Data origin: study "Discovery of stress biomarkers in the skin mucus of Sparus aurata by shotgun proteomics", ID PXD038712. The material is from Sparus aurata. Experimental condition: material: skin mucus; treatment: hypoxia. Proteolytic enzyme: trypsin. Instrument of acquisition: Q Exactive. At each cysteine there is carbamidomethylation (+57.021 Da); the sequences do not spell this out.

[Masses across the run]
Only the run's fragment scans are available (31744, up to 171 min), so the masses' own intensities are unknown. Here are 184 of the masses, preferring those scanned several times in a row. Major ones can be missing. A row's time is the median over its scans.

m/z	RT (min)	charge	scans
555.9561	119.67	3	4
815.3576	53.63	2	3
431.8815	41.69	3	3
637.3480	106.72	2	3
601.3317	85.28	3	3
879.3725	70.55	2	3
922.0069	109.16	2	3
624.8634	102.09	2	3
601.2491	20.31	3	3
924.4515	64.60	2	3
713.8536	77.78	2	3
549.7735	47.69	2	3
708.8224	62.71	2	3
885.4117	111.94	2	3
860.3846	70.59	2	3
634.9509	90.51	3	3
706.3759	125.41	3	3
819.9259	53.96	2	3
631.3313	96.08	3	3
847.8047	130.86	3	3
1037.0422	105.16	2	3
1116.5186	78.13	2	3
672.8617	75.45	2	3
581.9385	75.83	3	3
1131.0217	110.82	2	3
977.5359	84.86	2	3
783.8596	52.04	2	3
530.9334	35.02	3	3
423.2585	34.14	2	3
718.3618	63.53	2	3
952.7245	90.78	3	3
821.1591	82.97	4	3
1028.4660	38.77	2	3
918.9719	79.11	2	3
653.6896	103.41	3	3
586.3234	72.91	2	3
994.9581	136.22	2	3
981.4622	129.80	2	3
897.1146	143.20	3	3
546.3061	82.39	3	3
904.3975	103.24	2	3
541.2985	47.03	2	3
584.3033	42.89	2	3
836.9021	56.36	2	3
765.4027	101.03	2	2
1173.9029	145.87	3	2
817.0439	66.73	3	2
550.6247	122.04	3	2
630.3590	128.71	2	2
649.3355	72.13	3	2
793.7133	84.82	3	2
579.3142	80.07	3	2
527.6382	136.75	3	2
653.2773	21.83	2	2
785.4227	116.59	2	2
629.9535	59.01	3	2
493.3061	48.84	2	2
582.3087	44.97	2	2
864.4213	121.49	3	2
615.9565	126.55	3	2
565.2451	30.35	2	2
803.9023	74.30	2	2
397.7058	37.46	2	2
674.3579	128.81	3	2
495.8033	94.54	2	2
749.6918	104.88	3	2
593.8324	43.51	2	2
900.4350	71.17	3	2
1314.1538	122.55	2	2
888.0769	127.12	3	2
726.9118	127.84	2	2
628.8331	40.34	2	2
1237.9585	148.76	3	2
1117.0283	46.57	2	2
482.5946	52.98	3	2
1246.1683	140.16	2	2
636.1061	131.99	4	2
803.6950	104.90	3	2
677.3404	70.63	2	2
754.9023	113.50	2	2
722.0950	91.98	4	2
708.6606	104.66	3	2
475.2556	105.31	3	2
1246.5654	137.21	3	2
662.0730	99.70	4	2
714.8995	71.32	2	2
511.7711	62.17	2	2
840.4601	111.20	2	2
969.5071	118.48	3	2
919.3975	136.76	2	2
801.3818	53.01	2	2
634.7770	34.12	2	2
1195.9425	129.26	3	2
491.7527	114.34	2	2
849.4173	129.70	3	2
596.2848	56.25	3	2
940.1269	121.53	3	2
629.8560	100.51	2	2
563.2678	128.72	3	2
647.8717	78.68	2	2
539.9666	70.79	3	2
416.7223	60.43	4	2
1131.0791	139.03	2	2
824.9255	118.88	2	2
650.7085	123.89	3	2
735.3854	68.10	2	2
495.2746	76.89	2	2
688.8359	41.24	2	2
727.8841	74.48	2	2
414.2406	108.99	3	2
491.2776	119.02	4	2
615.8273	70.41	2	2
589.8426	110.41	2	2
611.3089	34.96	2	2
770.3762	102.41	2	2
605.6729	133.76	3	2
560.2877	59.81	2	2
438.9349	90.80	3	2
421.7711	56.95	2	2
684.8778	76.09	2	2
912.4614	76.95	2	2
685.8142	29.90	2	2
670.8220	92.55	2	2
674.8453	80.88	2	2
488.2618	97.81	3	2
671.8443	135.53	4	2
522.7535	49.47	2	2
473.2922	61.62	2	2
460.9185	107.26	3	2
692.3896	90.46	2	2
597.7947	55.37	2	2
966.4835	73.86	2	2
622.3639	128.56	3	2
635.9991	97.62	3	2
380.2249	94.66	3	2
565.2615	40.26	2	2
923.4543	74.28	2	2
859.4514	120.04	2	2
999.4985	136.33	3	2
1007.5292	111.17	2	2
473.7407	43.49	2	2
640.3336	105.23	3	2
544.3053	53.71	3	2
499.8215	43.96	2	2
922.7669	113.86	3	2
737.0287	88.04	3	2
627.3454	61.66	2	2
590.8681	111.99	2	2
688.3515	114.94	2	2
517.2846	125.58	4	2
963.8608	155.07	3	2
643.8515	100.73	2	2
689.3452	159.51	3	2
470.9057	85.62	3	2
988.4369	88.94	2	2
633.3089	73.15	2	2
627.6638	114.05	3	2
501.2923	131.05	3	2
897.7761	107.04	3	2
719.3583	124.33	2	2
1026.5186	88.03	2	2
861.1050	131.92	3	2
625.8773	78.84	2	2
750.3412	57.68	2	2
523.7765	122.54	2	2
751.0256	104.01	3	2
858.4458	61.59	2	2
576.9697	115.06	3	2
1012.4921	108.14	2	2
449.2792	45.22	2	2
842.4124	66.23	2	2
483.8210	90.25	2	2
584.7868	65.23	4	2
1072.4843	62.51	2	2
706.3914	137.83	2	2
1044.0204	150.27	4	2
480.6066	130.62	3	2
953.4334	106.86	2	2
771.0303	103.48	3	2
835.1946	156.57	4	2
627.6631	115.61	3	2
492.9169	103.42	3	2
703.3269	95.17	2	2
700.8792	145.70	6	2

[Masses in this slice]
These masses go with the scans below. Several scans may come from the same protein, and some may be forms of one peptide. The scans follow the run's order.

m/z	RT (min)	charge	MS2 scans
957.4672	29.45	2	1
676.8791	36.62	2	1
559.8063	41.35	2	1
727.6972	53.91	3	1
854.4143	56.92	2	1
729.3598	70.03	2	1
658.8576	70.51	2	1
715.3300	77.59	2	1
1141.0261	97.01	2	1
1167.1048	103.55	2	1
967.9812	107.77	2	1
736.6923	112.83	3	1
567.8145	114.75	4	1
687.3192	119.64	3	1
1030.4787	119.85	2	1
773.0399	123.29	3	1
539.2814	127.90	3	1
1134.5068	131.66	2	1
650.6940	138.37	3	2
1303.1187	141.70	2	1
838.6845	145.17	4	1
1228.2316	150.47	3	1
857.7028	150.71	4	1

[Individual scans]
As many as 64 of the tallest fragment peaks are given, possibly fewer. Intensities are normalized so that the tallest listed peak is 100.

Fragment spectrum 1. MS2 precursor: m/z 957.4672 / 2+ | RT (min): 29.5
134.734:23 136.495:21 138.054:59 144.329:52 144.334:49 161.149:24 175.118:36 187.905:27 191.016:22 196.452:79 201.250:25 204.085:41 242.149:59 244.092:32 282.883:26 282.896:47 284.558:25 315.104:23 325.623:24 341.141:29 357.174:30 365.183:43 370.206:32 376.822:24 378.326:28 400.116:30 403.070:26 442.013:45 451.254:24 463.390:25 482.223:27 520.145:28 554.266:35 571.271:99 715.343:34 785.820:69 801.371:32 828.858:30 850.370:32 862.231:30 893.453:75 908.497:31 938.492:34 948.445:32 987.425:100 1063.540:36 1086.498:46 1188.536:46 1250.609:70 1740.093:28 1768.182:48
Interpretation: LQQDLQTVHQENNSMK at M+1 - 85%
Source protein: E3 ubiquitin protein ligase (RNF20, A0A671WVH7)
Peak labels:
242.149,b2+
357.174,int. QDL
365.183,y3+
370.206,b3+
850.370,y7+
948.445,precursor-NH3++
987.425,y8+
1063.540,b9+
1086.498,y9+

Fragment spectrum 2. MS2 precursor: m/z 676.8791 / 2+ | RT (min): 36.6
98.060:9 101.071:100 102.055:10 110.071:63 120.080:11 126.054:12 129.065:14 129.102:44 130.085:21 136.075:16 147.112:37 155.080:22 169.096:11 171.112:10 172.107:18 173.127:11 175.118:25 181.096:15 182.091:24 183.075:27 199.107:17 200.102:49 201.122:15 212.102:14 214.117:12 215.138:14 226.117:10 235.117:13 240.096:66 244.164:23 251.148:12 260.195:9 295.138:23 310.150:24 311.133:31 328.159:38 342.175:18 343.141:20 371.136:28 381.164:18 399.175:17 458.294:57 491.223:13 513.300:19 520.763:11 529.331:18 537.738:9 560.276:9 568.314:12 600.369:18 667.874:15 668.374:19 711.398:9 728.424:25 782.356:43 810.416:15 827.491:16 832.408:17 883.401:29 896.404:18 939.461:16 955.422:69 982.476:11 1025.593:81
Interpretation: QAQPTVQAAPTIK - 99%
Source protein: HEAT repeat-containing protein 5B (HEATR5B, A0A671VDE9)
Peak labels:
101.071,a1+
129.102,y1-H2O+
130.085,y1-NH3+
147.112,y1+
169.096,int. AP
171.112,int. PT-CO
172.107,a2+
173.127,int. TV-CO
181.096,int. PT-H2O
182.091,b2-H2O+
183.075,b2-NH3+
199.107,int. PT
200.102,b2+
201.122,int. TV
215.138,int. TI
226.117,int. QP
260.195,y2+
310.150,b3-H2O+
311.133,b3-NH3+
328.159,b3+
458.294,y4+
513.300,y10++
529.331,y5+
600.369,y6+
667.874,precursor-H2O++
668.374,precursor-H2O++ 13C
711.398,y7-NH3+
728.424,y7+
827.491,y8+
1025.593,y10+

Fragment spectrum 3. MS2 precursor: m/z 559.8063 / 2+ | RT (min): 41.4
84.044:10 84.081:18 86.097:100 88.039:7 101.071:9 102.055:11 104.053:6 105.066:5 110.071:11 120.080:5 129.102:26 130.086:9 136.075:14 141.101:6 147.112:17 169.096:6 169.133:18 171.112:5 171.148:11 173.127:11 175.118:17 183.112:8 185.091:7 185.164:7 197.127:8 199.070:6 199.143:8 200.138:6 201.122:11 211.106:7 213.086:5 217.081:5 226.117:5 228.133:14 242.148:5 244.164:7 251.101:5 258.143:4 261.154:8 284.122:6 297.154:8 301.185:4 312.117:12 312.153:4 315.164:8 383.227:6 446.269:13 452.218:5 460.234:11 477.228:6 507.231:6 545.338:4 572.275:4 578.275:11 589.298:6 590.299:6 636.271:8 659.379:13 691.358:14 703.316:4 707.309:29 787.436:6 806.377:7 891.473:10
Interpretation: LNSLLTSENK - 99%
Source protein: E3 ubiquitin protein ligase (RNF20, A0A671WVH7)
Peak labels:
84.044,imm(E-H2O)
84.081,imm(K-NH3)
86.097,imm(L/I)
102.055,imm(E)
129.102,y1-H2O+
130.086,y1-NH3+
147.112,y1+
200.138,a2+
211.106,b2-NH3+
228.133,b2+
261.154,y2+
297.154,b3-H2O+
315.164,b3+
477.228,y4+
578.275,y5+
691.358,y6+
891.473,y8+

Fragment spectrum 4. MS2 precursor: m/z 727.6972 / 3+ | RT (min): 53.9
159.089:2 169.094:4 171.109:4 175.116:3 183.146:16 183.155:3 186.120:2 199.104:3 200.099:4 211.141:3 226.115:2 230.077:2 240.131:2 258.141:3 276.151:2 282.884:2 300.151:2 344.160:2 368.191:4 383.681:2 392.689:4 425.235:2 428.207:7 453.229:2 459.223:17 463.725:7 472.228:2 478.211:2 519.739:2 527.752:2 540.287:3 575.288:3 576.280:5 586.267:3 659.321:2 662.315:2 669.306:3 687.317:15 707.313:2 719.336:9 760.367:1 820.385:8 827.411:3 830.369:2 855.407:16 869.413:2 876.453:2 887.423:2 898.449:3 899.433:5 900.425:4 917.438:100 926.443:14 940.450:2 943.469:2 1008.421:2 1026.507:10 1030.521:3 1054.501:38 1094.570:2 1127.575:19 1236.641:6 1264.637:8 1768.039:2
Interpretation: RWENTPAAQPIPTGSGSQAGR - 99%
Source protein: Vacuolar protein-sorting-associated protein 36 (VPS36, A0A671VRP0)
Peak labels:
159.089,imm(W)
175.116,y1+
240.131,int. PAA
344.160,b5++
368.191,int. PAAQ
383.681,b6-H2O++
392.689,b6++
428.207,b7++
459.223,y10++
463.725,b8++
472.228,b3+
527.752,b9++
575.288,y6+
576.280,b10++
586.267,b4+
659.321,a5+
662.315,y7+
669.306,b5-H2O+
687.317,b5+
719.336,y8+
820.385,y9+
827.411,a7+
855.407,b7+
898.449,a8+
899.433,y10-H2O+
917.438,y10+
926.443,b8+
1026.507,a9+
1030.521,y11+
1054.501,b9+
1127.575,y12+
1236.641,a11+
1264.637,b11+

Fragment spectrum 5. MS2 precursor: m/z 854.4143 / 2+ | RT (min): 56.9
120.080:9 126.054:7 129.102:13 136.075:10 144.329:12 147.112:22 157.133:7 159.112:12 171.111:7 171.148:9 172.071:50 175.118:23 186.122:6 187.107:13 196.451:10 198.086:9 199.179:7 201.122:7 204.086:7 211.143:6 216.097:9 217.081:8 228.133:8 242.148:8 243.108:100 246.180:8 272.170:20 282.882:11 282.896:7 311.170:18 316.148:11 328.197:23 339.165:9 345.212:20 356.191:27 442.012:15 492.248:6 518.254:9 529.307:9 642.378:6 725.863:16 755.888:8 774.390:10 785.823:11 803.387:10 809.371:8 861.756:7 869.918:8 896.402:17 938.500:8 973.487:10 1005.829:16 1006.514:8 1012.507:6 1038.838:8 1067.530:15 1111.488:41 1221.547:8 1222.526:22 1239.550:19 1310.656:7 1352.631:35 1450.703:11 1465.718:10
Interpretation: GNAILQSQSSTEMDVK - 99%
Source protein: E3 ubiquitin protein ligase (RNF20, A0A671WVH7)
Peak labels:
129.102,y1-H2O+
147.112,y1+
172.071,b2+
198.086,int. QS-H2O
216.097,int. QS
242.148,int. LQ
243.108,b3+
246.180,y2+
328.197,a4+
339.165,b4-NH3+
356.191,b4+
492.248,y4+
809.371,y7+
896.402,y8+
1111.488,y10+
1221.547,y11-H2O+
1222.526,y11-NH3+
1239.550,y11+
1352.631,y12+
1465.718,y13+

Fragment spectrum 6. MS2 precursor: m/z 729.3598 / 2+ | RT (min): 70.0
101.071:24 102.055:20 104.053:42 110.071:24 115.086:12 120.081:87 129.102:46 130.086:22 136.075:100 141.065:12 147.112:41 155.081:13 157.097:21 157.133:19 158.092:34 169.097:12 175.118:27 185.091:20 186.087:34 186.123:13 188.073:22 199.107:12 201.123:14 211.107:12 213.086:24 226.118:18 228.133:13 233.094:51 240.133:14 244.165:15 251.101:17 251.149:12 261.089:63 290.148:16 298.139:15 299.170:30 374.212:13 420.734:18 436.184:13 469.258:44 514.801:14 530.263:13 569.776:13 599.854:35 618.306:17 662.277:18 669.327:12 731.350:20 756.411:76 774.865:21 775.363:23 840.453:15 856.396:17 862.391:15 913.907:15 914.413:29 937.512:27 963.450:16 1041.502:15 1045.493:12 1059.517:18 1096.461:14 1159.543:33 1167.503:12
Interpretation: NALNSSDPWVQAR - 99%
Source protein: HEAT repeat-containing protein 5B (HEATR5B, A0A671VDE9)
Peak labels:
101.071,imm(Q)
158.092,a2+
175.118,y1+
186.087,b2+
299.170,b3+
374.212,y3+
756.411,y6+
1045.493,y9+
1159.543,y10+

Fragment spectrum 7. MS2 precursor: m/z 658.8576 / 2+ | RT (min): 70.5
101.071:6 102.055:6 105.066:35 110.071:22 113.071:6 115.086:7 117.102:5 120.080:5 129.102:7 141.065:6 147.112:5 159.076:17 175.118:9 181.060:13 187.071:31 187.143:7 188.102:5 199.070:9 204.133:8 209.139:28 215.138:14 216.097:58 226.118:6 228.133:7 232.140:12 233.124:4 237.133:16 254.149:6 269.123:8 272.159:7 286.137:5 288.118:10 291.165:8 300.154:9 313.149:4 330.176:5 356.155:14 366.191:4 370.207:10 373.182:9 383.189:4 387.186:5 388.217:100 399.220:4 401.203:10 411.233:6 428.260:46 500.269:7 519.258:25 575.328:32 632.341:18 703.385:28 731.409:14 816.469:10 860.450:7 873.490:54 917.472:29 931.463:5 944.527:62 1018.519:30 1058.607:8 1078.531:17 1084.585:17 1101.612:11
Interpretation: SQR[Deamidated]AGLQFPVGR - 90%
Source protein: Histone H2A (H2AZ2, A0A671X9T4)
Peak labels:
101.071,imm(Q)
120.080,imm(F)
175.118,y1+
188.102,a2+
199.070,b2-NH3+
216.097,b2+
232.140,y2+
254.149,int. PVG
356.155,b3-NH3+
370.207,int. AGLQ
373.182,b3+
411.233,y4-NH3+
428.260,y4+
575.328,y5+
703.385,y6+
816.469,y7+
873.490,y8+
944.527,y9+
1084.585,y10-NH3+
1101.612,y10+

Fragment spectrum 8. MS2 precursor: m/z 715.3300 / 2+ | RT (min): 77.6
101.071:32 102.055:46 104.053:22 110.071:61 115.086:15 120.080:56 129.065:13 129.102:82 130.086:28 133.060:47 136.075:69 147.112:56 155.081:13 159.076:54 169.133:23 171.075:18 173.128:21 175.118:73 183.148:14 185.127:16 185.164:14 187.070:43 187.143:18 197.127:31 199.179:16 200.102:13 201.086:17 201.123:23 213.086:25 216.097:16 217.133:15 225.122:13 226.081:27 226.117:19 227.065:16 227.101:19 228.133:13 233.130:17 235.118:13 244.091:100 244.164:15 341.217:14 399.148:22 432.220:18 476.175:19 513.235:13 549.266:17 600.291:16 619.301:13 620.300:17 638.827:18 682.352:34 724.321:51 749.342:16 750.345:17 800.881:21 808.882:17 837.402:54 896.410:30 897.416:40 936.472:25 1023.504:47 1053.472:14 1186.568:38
Interpretation: DQYSVIYEAGER - 99%
Source protein: Eukaryotic translation initiation factor 3 subunit B (EIF3B, A0A671UYD8)
Peak labels:
101.071,imm(Q)
102.055,imm(E)
136.075,imm(Y)
175.118,y1+
216.097,a2+
226.081,b2-H2O+
227.065,b2-NH3+
244.091,b2+
432.220,y4+
476.175,b4-H2O+
724.321,y6+
837.402,y7+
936.472,y8+
1023.504,y9+
1186.568,y10+

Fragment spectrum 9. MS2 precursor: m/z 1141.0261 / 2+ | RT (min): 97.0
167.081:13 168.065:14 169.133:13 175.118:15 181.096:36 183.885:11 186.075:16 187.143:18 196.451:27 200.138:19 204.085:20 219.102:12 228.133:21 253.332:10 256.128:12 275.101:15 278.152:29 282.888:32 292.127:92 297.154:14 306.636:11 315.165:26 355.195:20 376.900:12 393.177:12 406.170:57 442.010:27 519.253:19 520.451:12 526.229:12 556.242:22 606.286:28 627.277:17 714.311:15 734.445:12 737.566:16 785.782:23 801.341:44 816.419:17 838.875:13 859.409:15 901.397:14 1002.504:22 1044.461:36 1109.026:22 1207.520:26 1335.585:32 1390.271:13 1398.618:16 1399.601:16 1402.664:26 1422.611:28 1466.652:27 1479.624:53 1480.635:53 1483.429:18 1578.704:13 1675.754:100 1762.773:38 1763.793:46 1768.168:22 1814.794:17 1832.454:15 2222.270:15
Interpretation: YQNLSPVGSGAYGSVSSAYDMK - 99%
Source protein: a variant or close relative of mitogen-activated protein kinase (mapk14b, A0A671WKI9)
Peak labels:
200.138,int. NL-CO
228.133,int. NL
275.101,b2-NH3+
278.152,y2+
292.127,b2+
297.154,int. NLS-H2O
315.165,int. NLS
393.177,y3+
406.170,b3+
519.253,b4+
556.242,y4+
606.286,b5+
627.277,y5+
714.311,y6+
801.341,y7+
1044.461,y10+
1207.520,y11+
1335.585,y13+
1422.611,y14+
1479.624,y15+
1480.635,y15+ 13C
1578.704,y16+
1675.754,y17+
1762.773,y18+

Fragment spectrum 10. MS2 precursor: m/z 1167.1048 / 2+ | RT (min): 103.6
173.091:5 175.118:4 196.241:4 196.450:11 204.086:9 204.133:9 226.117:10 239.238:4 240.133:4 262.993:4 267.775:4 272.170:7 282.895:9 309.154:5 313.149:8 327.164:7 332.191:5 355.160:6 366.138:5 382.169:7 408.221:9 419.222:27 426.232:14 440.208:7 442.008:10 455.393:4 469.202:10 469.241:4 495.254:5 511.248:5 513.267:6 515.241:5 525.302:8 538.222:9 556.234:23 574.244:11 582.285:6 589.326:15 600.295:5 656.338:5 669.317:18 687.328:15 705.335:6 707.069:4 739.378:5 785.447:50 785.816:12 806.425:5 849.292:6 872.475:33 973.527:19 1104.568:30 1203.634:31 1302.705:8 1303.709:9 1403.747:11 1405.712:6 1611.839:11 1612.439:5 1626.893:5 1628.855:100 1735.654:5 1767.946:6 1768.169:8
Interpretation: TASASSSLPQTVVMTSPVGLSQGK - 99%
Source protein: Activating transcription factor 1 (atf1, A0A671Y1I8)
Peak labels:
173.091,b2+
204.133,y2+
226.117,int. PQ
309.154,int. PQT-H2O
313.149,b4-H2O+
327.164,int. PQT
332.191,y3+
419.222,y4+
426.232,int. SLPQ
525.302,int. PQTVV
574.244,b7-H2O+
589.326,y6+
656.338,int. PQTVVM
687.328,b8-H2O+
705.335,b8+
785.447,y8+
806.425,y16-NH3++
872.475,y9+
973.527,y10+
1104.568,y11+
1203.634,y12+
1302.705,y13+
1303.709,y13+ 13C
1403.747,y14+
1611.839,y16-NH3+
1628.855,y16+

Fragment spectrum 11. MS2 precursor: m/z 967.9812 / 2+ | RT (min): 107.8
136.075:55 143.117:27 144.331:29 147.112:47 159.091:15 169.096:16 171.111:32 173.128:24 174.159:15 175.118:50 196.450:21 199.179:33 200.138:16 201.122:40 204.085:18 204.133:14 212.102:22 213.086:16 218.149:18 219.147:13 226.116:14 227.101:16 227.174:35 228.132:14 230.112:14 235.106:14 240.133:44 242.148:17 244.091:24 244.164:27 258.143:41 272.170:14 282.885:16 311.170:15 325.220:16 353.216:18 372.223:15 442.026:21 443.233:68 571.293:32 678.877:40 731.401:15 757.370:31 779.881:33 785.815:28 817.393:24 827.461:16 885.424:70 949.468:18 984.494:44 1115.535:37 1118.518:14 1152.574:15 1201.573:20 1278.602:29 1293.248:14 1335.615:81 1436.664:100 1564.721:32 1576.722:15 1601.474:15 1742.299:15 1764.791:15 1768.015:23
Interpretation: AVSLQTGYMVQWQGPNR - 99%
Source protein: START domain-containing protein 10 (STARD10, A0A671VT45)
Peak labels:
136.075,imm(Y)
143.117,a2+
159.091,imm(W)
171.111,b2+
173.128,int. SL-CO
175.118,y1+
200.138,int. VQ-CO
201.122,int. SL
212.102,int. PN
228.132,int. VQ
230.112,int. QT
240.133,b3-H2O+
242.148,int. LQ
258.143,b3+
353.216,b4-H2O+
443.233,y4+
571.293,y5+
757.370,y6+
885.424,y7+
984.494,y8+
1115.535,y9+
1278.602,y10+
1335.615,y11+
1436.664,y12+
1564.721,y13+

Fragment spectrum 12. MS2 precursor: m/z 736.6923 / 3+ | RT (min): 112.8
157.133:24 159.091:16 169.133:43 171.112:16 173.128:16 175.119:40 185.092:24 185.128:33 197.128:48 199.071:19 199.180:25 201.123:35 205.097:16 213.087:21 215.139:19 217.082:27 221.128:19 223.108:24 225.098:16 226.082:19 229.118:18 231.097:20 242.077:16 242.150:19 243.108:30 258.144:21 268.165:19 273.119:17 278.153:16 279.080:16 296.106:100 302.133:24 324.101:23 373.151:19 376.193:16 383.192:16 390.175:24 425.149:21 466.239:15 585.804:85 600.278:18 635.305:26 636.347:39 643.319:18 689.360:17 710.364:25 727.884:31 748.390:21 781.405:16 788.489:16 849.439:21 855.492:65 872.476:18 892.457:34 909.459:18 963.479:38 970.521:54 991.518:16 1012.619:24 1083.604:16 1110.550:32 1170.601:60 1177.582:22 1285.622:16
Interpretation: no reliable match

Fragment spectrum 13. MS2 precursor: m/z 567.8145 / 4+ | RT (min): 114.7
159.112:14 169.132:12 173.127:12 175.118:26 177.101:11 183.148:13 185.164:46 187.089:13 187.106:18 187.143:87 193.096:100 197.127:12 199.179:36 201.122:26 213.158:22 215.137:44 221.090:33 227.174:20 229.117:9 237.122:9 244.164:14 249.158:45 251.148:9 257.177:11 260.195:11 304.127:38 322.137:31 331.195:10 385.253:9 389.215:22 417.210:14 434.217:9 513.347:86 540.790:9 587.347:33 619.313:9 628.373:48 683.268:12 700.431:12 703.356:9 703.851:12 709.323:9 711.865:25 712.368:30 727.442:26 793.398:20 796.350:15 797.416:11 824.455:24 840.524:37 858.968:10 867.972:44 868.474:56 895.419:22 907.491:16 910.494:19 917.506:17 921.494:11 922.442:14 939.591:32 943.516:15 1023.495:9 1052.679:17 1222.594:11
Interpretation: GYTLVSGGTENHLVLVDLRPK - 99%
Source protein: Serine hydroxymethyltransferase (SHMT2, A0A671XUY7)
Peak labels:
193.096,a2+
221.090,b2+
244.164,y2+
257.177,y4++
304.127,b3-H2O+
322.137,b3+
417.210,b4-H2O+
513.347,y4+
628.373,y5+
727.442,y6+
824.455,y15++
840.524,y7+
858.968,y16-H2O++
867.972,y16++
868.474,y16++ 13C
917.506,y17++
939.591,y8+
1052.679,y9+

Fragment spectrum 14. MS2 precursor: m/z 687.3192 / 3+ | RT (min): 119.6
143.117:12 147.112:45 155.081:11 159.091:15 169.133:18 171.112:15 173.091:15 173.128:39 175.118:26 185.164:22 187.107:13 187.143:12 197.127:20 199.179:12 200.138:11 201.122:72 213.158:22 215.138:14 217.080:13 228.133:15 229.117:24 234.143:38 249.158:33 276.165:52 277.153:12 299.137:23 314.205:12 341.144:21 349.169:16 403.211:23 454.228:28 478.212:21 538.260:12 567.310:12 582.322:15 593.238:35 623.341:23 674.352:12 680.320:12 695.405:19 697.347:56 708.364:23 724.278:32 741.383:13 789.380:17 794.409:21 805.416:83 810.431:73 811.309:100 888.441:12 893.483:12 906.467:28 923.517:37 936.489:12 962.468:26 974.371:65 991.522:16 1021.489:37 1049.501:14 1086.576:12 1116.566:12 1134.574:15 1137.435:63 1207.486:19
Interpretation: DLKPENLLYYSMDEDSK - 99%
Source protein: Calcium/calmodulin dependent protein kinase I (CAMK1, A0A671W058)
Peak labels:
147.112,y1+
200.138,int. NL-CO
201.122,a2+
228.133,int. NL
229.117,b2+
234.143,y2+
249.158,int. LY-CO
277.153,int. LY
341.144,int. PEN
349.169,y3+
454.228,int. PENL
478.212,y4+
567.310,int. PENLL
593.238,y5+
680.320,b6-NH3+
697.347,b6+
724.278,y6+
810.431,b7+
811.309,y7+
923.517,b8+
974.371,y8+
1086.576,b9+
1137.435,y9+

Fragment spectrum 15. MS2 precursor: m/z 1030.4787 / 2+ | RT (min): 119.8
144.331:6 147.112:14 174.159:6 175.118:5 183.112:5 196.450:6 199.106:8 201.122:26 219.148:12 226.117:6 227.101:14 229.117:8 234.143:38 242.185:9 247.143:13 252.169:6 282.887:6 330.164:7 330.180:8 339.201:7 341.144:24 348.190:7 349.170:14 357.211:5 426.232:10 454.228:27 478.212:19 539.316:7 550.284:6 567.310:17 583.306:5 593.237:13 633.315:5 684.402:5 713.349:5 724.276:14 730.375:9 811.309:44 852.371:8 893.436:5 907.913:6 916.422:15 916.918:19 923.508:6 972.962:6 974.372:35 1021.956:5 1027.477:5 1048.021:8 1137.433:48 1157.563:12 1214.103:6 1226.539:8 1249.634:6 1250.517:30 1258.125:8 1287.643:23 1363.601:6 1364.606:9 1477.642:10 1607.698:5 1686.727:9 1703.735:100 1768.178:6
Same neutral mass as scan 14, in a different charge state and at about the same time. Recurring here: that scan's y2+, y3+, y4+, y5+, y6+, y7+, y8+ and y9+.
Interpretation: DLKPENLLYYSMDEDSK - 99%
Source protein: Calcium/calmodulin dependent protein kinase I (CAMK1, A0A671W058)
Peak labels:
147.112,y1+
199.106,int. PE-CO
201.122,a2+
227.101,int. PE
229.117,b2+
234.143,y2+
242.185,int. LK
339.201,b3-H2O+
341.144,int. PEN
349.170,y3+
357.211,b3+
454.228,int. PENL
478.212,y4+
567.310,int. PENLL
583.306,b5+
593.237,y5+
724.276,y6+
730.375,int. PENLLY
811.309,y7+
852.371,y14++
907.913,y15-NH3++
916.422,y15++
916.918,y15++ 13C
923.508,b8+
972.962,y16++
974.372,y8+
1021.956,precursor-NH3++
1137.433,y9+
1249.634,b10+
1250.517,y10+
1363.601,y11+
1364.606,y11+ 13C
1477.642,y12+
1703.735,y14+

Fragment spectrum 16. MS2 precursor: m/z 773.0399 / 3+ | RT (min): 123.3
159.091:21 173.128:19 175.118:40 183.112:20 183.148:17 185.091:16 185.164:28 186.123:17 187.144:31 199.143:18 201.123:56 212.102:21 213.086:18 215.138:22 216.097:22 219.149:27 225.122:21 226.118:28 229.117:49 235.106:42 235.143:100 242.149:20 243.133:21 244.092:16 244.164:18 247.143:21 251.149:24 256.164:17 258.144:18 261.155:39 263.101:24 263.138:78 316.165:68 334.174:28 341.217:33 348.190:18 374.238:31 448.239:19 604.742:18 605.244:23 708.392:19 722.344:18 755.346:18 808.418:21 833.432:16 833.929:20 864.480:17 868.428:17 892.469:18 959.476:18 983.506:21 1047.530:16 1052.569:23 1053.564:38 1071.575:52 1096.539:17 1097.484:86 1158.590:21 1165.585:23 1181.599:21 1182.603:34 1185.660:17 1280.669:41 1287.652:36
Interpretation: FDNQIHIIDFDDENNIINK - 90%
Source protein: EARP complex and GARP complex interacting protein 1 (EIPR1, A0A671VWQ8)
Peak labels:
235.106,a2+
244.164,y4++
261.155,y2+
263.101,b2+
374.238,y3+
755.346,b6+
868.428,b7+
959.476,y8+
1096.539,b9+

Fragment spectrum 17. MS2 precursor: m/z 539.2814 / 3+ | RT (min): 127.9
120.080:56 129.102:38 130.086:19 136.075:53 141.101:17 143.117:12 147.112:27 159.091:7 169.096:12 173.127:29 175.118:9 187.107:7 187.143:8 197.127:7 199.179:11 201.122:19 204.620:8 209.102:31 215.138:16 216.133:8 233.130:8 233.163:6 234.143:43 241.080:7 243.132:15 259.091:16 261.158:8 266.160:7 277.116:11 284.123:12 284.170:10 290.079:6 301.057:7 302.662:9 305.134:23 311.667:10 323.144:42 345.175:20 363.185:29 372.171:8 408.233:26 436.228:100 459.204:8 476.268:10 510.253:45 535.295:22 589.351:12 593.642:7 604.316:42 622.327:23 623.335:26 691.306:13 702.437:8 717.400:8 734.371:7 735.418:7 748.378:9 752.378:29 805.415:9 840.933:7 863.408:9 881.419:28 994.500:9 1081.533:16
Interpretation: HANIVSLEEIFESK - 99%
Source protein: Calcium/calmodulin dependent protein kinase I (CAMK1, A0A671W058)
Peak labels:
120.080,imm(F)
129.102,y1-H2O+
130.086,y1-NH3+
147.112,y1+
169.096,int. VS-H2O
173.127,int. SL-CO
187.107,int. VS
201.122,int. SL
209.102,b2+
215.138,int. LE-CO
216.133,y2-H2O+
233.163,int. IF-CO
234.143,y2+
241.080,int. EE-H2O
243.132,int. LE
259.091,int. EE
261.158,int. IF
277.116,int. FE
302.662,b6-H2O++
305.134,b3-H2O+
311.667,b6++
323.144,b3+
345.175,y3-H2O+
363.185,y3+
372.171,int. LEE
408.233,a4+
436.228,b4+
459.204,int. SLEE
510.253,y4+
535.295,b5+
604.316,b6-H2O+
622.327,b6+
623.335,y5+
717.400,b7-H2O+
734.371,y6-H2O+
752.378,y6+
863.408,y7-H2O+
881.419,y7+
994.500,y8+
1081.533,y9+

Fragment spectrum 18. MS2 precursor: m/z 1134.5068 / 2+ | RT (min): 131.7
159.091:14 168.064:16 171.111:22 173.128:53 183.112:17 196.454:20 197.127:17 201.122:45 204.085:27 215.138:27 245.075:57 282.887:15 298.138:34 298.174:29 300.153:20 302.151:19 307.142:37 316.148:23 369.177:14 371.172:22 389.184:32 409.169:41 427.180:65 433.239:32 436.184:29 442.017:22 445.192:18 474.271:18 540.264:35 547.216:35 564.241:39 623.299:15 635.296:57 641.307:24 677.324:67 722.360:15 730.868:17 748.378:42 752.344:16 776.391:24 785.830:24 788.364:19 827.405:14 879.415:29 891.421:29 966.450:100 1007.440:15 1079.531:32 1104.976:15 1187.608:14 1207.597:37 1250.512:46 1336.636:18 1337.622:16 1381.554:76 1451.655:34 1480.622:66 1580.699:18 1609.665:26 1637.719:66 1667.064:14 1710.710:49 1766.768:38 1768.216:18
Interpretation: EDVTLTEVMDEDDVLQECK - 90%
Source protein: Protein phosphatase 6, regulatory subunit 3 (PPP6R3, A0A671XV44)
Peak labels:
245.075,b2+
307.142,y2+
316.148,a3+
427.180,b4-H2O+
436.184,y3+
445.192,b4+
540.264,b5-H2O+
547.216,y4-NH3+
564.241,y4+
641.307,b6-H2O+
677.324,y5+
776.391,y6+
788.364,b7+
891.421,y7+
1250.512,y10+
1381.554,y11+
1480.622,y12+
1609.665,y13+
1710.710,y14+

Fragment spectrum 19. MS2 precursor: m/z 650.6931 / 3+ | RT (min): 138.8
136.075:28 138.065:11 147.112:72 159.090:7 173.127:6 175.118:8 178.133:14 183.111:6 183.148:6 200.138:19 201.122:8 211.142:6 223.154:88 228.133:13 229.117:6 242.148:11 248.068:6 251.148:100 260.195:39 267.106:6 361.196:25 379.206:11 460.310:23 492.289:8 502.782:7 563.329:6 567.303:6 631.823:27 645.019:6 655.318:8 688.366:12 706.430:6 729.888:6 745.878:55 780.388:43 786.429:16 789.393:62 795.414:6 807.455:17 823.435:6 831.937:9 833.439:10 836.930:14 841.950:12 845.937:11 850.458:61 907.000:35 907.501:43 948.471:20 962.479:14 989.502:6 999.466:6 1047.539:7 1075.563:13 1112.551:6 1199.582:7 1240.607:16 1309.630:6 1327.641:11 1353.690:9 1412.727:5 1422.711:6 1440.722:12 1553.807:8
Interpretation: HLQLAIRGDEELDSLIK - 99%
Source protein: Histone H2A (H2AZ2, A0A671X9T4)
Peak labels:
147.112,y1+
173.127,int. SL-CO
183.111,int. SL-H2O
201.122,int. SL
223.154,a2+
229.117,int. LD
242.148,int. LQ
251.148,b2+
260.195,y2+
361.196,b3-H2O+
379.206,b3+
460.310,y4+
492.289,b4+
502.782,b9++
563.329,b5+
567.303,b10++
631.823,b11++
645.019,precursor-NH3+++
688.366,b12++
729.888,y13++
745.878,b13++
780.388,b14-H2O++
786.429,y14++
789.393,b14++
836.930,b15-H2O++
841.950,y15-NH3++
845.937,b15++
850.458,y15++
907.000,y16++
907.501,y16++ 13C

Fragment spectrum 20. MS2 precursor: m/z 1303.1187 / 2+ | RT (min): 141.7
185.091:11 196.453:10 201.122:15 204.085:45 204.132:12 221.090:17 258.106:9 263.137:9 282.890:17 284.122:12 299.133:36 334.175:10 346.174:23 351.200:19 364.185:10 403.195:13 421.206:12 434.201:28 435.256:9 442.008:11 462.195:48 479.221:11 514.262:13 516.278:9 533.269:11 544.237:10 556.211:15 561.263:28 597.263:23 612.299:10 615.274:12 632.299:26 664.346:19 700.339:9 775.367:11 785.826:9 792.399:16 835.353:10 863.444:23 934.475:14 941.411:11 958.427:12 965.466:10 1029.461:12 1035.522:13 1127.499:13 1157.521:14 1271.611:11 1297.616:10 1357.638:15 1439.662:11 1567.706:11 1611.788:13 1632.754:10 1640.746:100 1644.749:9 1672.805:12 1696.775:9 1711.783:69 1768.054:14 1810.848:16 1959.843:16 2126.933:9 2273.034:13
Interpretation: GYIPSNYVAPADSIQAEEWYFGK - 90%; alternatively GYISPNYVAPADSIQAEEWYFGK - 10%
The peaks leave doubt about the order of one residue pair.
Source protein: Tyrosine-protein kinase (YES1, A0A671VJ72)
Peak labels for the first candidate:
204.132,y2+
221.090,b2+
284.122,int. PAD
299.133,int. PSN
334.175,b3+
351.200,y3+
462.195,int. PSNY
514.262,y4+
561.263,int. PSNYV
615.274,b6-NH3+
632.299,b6+
700.339,y5+
958.427,y7+
965.466,b9+
1029.461,y8+
1157.521,y9+
1357.638,y11+
1640.746,y14+
1711.783,y15+
1810.848,y16+

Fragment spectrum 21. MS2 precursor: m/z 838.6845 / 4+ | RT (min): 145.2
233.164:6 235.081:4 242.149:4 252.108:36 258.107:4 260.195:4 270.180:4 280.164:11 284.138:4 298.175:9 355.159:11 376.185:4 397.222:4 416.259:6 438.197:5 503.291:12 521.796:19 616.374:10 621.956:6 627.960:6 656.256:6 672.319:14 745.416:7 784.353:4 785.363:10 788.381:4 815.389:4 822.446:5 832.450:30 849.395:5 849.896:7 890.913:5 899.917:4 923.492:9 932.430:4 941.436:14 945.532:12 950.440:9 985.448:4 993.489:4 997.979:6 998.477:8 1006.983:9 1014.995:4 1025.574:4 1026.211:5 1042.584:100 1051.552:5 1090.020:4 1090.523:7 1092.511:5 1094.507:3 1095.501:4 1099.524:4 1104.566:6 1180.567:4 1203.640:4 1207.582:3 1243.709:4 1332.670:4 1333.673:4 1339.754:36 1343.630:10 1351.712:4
Interpretation: HNPCFKPWLYPEQTTLPSIPLSELSIQR - 99%
Source protein: START domain-containing protein 10 (STARD10, A0A671VT45)
Peak labels:
235.081,b2-NH3+
242.149,int. IQ
252.108,b2+
258.107,int. EQ
280.164,int. LPS-H2O
284.138,int. PW
298.175,int. LPS
355.159,int. PEQ
397.222,int. PWL
416.259,y3+
503.291,y4+
521.796,y9++
616.374,y5+
656.256,b5+
672.319,b10++
745.416,y6+
784.353,b6+
785.363,b12++
832.450,y7+
849.395,b13++
849.896,b13++ 13C
890.913,b14-H2O++
899.917,b14++
941.436,b15-H2O++
945.532,y8+
950.440,b15++
997.979,b16-H2O++
998.477,b16-NH3++
1006.983,b16++
1042.584,y9+
1090.020,b18-H2O++
1090.523,b18-H2O++ 13C
1180.567,b9+
1339.754,y12+
1343.630,b10+

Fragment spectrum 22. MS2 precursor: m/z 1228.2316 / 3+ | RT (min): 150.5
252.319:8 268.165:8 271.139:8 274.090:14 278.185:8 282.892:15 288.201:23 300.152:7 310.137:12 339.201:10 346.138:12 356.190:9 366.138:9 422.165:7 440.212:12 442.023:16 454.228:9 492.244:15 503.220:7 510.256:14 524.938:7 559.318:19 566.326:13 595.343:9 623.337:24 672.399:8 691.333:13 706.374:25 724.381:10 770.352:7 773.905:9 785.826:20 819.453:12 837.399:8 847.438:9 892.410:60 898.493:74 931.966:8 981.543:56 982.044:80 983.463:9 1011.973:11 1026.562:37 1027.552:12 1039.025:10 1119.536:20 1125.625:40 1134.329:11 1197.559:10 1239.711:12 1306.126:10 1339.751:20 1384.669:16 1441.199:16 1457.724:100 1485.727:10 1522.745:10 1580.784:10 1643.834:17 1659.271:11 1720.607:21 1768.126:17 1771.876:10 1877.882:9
Interpretation: NADEDDDEDDMGADVLPPDSLITLVQPELPSLSR at M+1 - 55%
Source protein: HEAT repeat-containing protein 5B (HEATR5B, A0A671VDE9), if the peptide is right
Peak labels:
310.137,int. PPD
454.228,int. VQPE
510.256,int. PPDSL
559.318,y5+
623.337,int. PPDSLI
672.399,y6+
898.493,y8+
981.543,y18++
982.044,y18++ 13C
1026.562,y9+
1125.625,y10+
1134.329,b10+
1339.751,y12+
1720.607,b16+

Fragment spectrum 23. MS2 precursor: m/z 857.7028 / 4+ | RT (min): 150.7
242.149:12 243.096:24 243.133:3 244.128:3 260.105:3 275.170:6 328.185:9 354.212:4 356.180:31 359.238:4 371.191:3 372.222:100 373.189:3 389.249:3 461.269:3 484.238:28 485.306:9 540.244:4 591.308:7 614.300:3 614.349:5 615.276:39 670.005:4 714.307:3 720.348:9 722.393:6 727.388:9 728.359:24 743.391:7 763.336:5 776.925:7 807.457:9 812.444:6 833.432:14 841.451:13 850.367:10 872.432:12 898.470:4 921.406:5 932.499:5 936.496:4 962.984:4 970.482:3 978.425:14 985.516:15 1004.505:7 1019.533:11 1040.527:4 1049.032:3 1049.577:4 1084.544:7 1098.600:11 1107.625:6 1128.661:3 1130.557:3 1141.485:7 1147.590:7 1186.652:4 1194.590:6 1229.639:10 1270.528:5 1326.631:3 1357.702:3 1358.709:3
Interpretation: VPAHISILHVEQEVAGDETAALQSVLESDTLR - 90%
Source protein: ATP-binding cassette sub-family F member 3 (ABCF3, A0A671TF75)
Peak labels:
244.128,y4-NH3++
372.222,y3-NH3+
389.249,y3+
591.308,y5+
720.348,y6+
727.388,b13++
743.391,y14-H2O++
776.925,b14++
812.444,b15++
833.432,y7+
898.470,b17++
932.499,y8+
962.984,b18++
1004.505,b19-H2O++
1019.533,y9+
1049.032,b20++
1084.544,b21++
1130.557,y10-NH3+
1147.590,y10+

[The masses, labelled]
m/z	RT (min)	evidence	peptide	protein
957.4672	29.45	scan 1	LQQDLQTVHQENNSMK at M+1	RNF20
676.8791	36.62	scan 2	QAQPTVQAAPTIK	HEATR5B
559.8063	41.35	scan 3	LNSLLTSENK	RNF20
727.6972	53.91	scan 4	RWENTPAAQPIPTGSGSQAGR	VPS36
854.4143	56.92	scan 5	GNAILQSQSSTEMDVK	RNF20
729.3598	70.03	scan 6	NALNSSDPWVQAR	HEATR5B
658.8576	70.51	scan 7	SQR[Deamidated]AGLQFPVGR	H2AZ2
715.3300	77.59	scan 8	DQYSVIYEAGER	EIF3B
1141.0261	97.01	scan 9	YQNLSPVGSGAYGSVSSAYDMK	a variant or close relative of mapk14b
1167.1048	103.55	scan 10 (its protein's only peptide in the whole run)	TASASSSLPQTVVMTSPVGLSQGK	atf1 (rests on one peptide)
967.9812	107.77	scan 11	AVSLQTGYMVQWQGPNR	STARD10
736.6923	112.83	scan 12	unassigned	-
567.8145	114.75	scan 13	GYTLVSGGTENHLVLVDLRPK	SHMT2
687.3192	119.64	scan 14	DLKPENLLYYSMDEDSK	CAMK1
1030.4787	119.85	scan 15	DLKPENLLYYSMDEDSK	CAMK1
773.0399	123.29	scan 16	FDNQIHIIDFDDENNIINK	EIPR1
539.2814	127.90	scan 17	HANIVSLEEIFESK	CAMK1
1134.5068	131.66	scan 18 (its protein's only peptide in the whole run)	EDVTLTEVMDEDDVLQECK	PPP6R3 (rests on one peptide)
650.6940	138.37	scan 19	HLQLAIRGDEELDSLIK	H2AZ2
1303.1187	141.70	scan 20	GYIPSNYVAPADSIQAEEWYFGK	YES1
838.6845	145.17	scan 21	HNPCFKPWLYPEQTTLPSIPLSELSIQR	STARD10
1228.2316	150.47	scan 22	NADEDDDEDDMGADVLPPDSLITLVQPELPSLSR at M+1 (uncertain)	HEATR5B, if the peptide is right
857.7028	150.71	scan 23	VPAHISILHVEQEVAGDETAALQSVLESDTLR	ABCF3

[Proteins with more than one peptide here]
- Scans 1, 3 and 5: 3 peptides of E3 ubiquitin protein ligase (RNF20, A0A671WVH7). These scans cover residues 235-244, 362-377 and 529-544 of its 1022 residues.
- Scans 2 and 6: 2 peptides of HEAT repeat-containing protein 5B (HEATR5B, A0A671VDE9). These scans cover residues 1846-1858 and 2009-2021 of its 2027 residues. Scan 22 may belong here too.
- Scans 7 and 19: 2 peptides of Histone H2A (H2AZ2, A0A671X9T4). These scans cover residues 21-32 and 86-102 of its 128 residues.
- Scans 11 and 21: 2 peptides of START domain-containing protein 10 (STARD10, A0A671VT45). These scans cover residues 213-229 and 278-305 of its 328 residues.
- Scans 14, 15 and 17: 2 peptides of Calcium/calmodulin dependent protein kinase I (CAMK1, A0A671W058). These scans cover residues 89-102 and 155-171 of its 389 residues.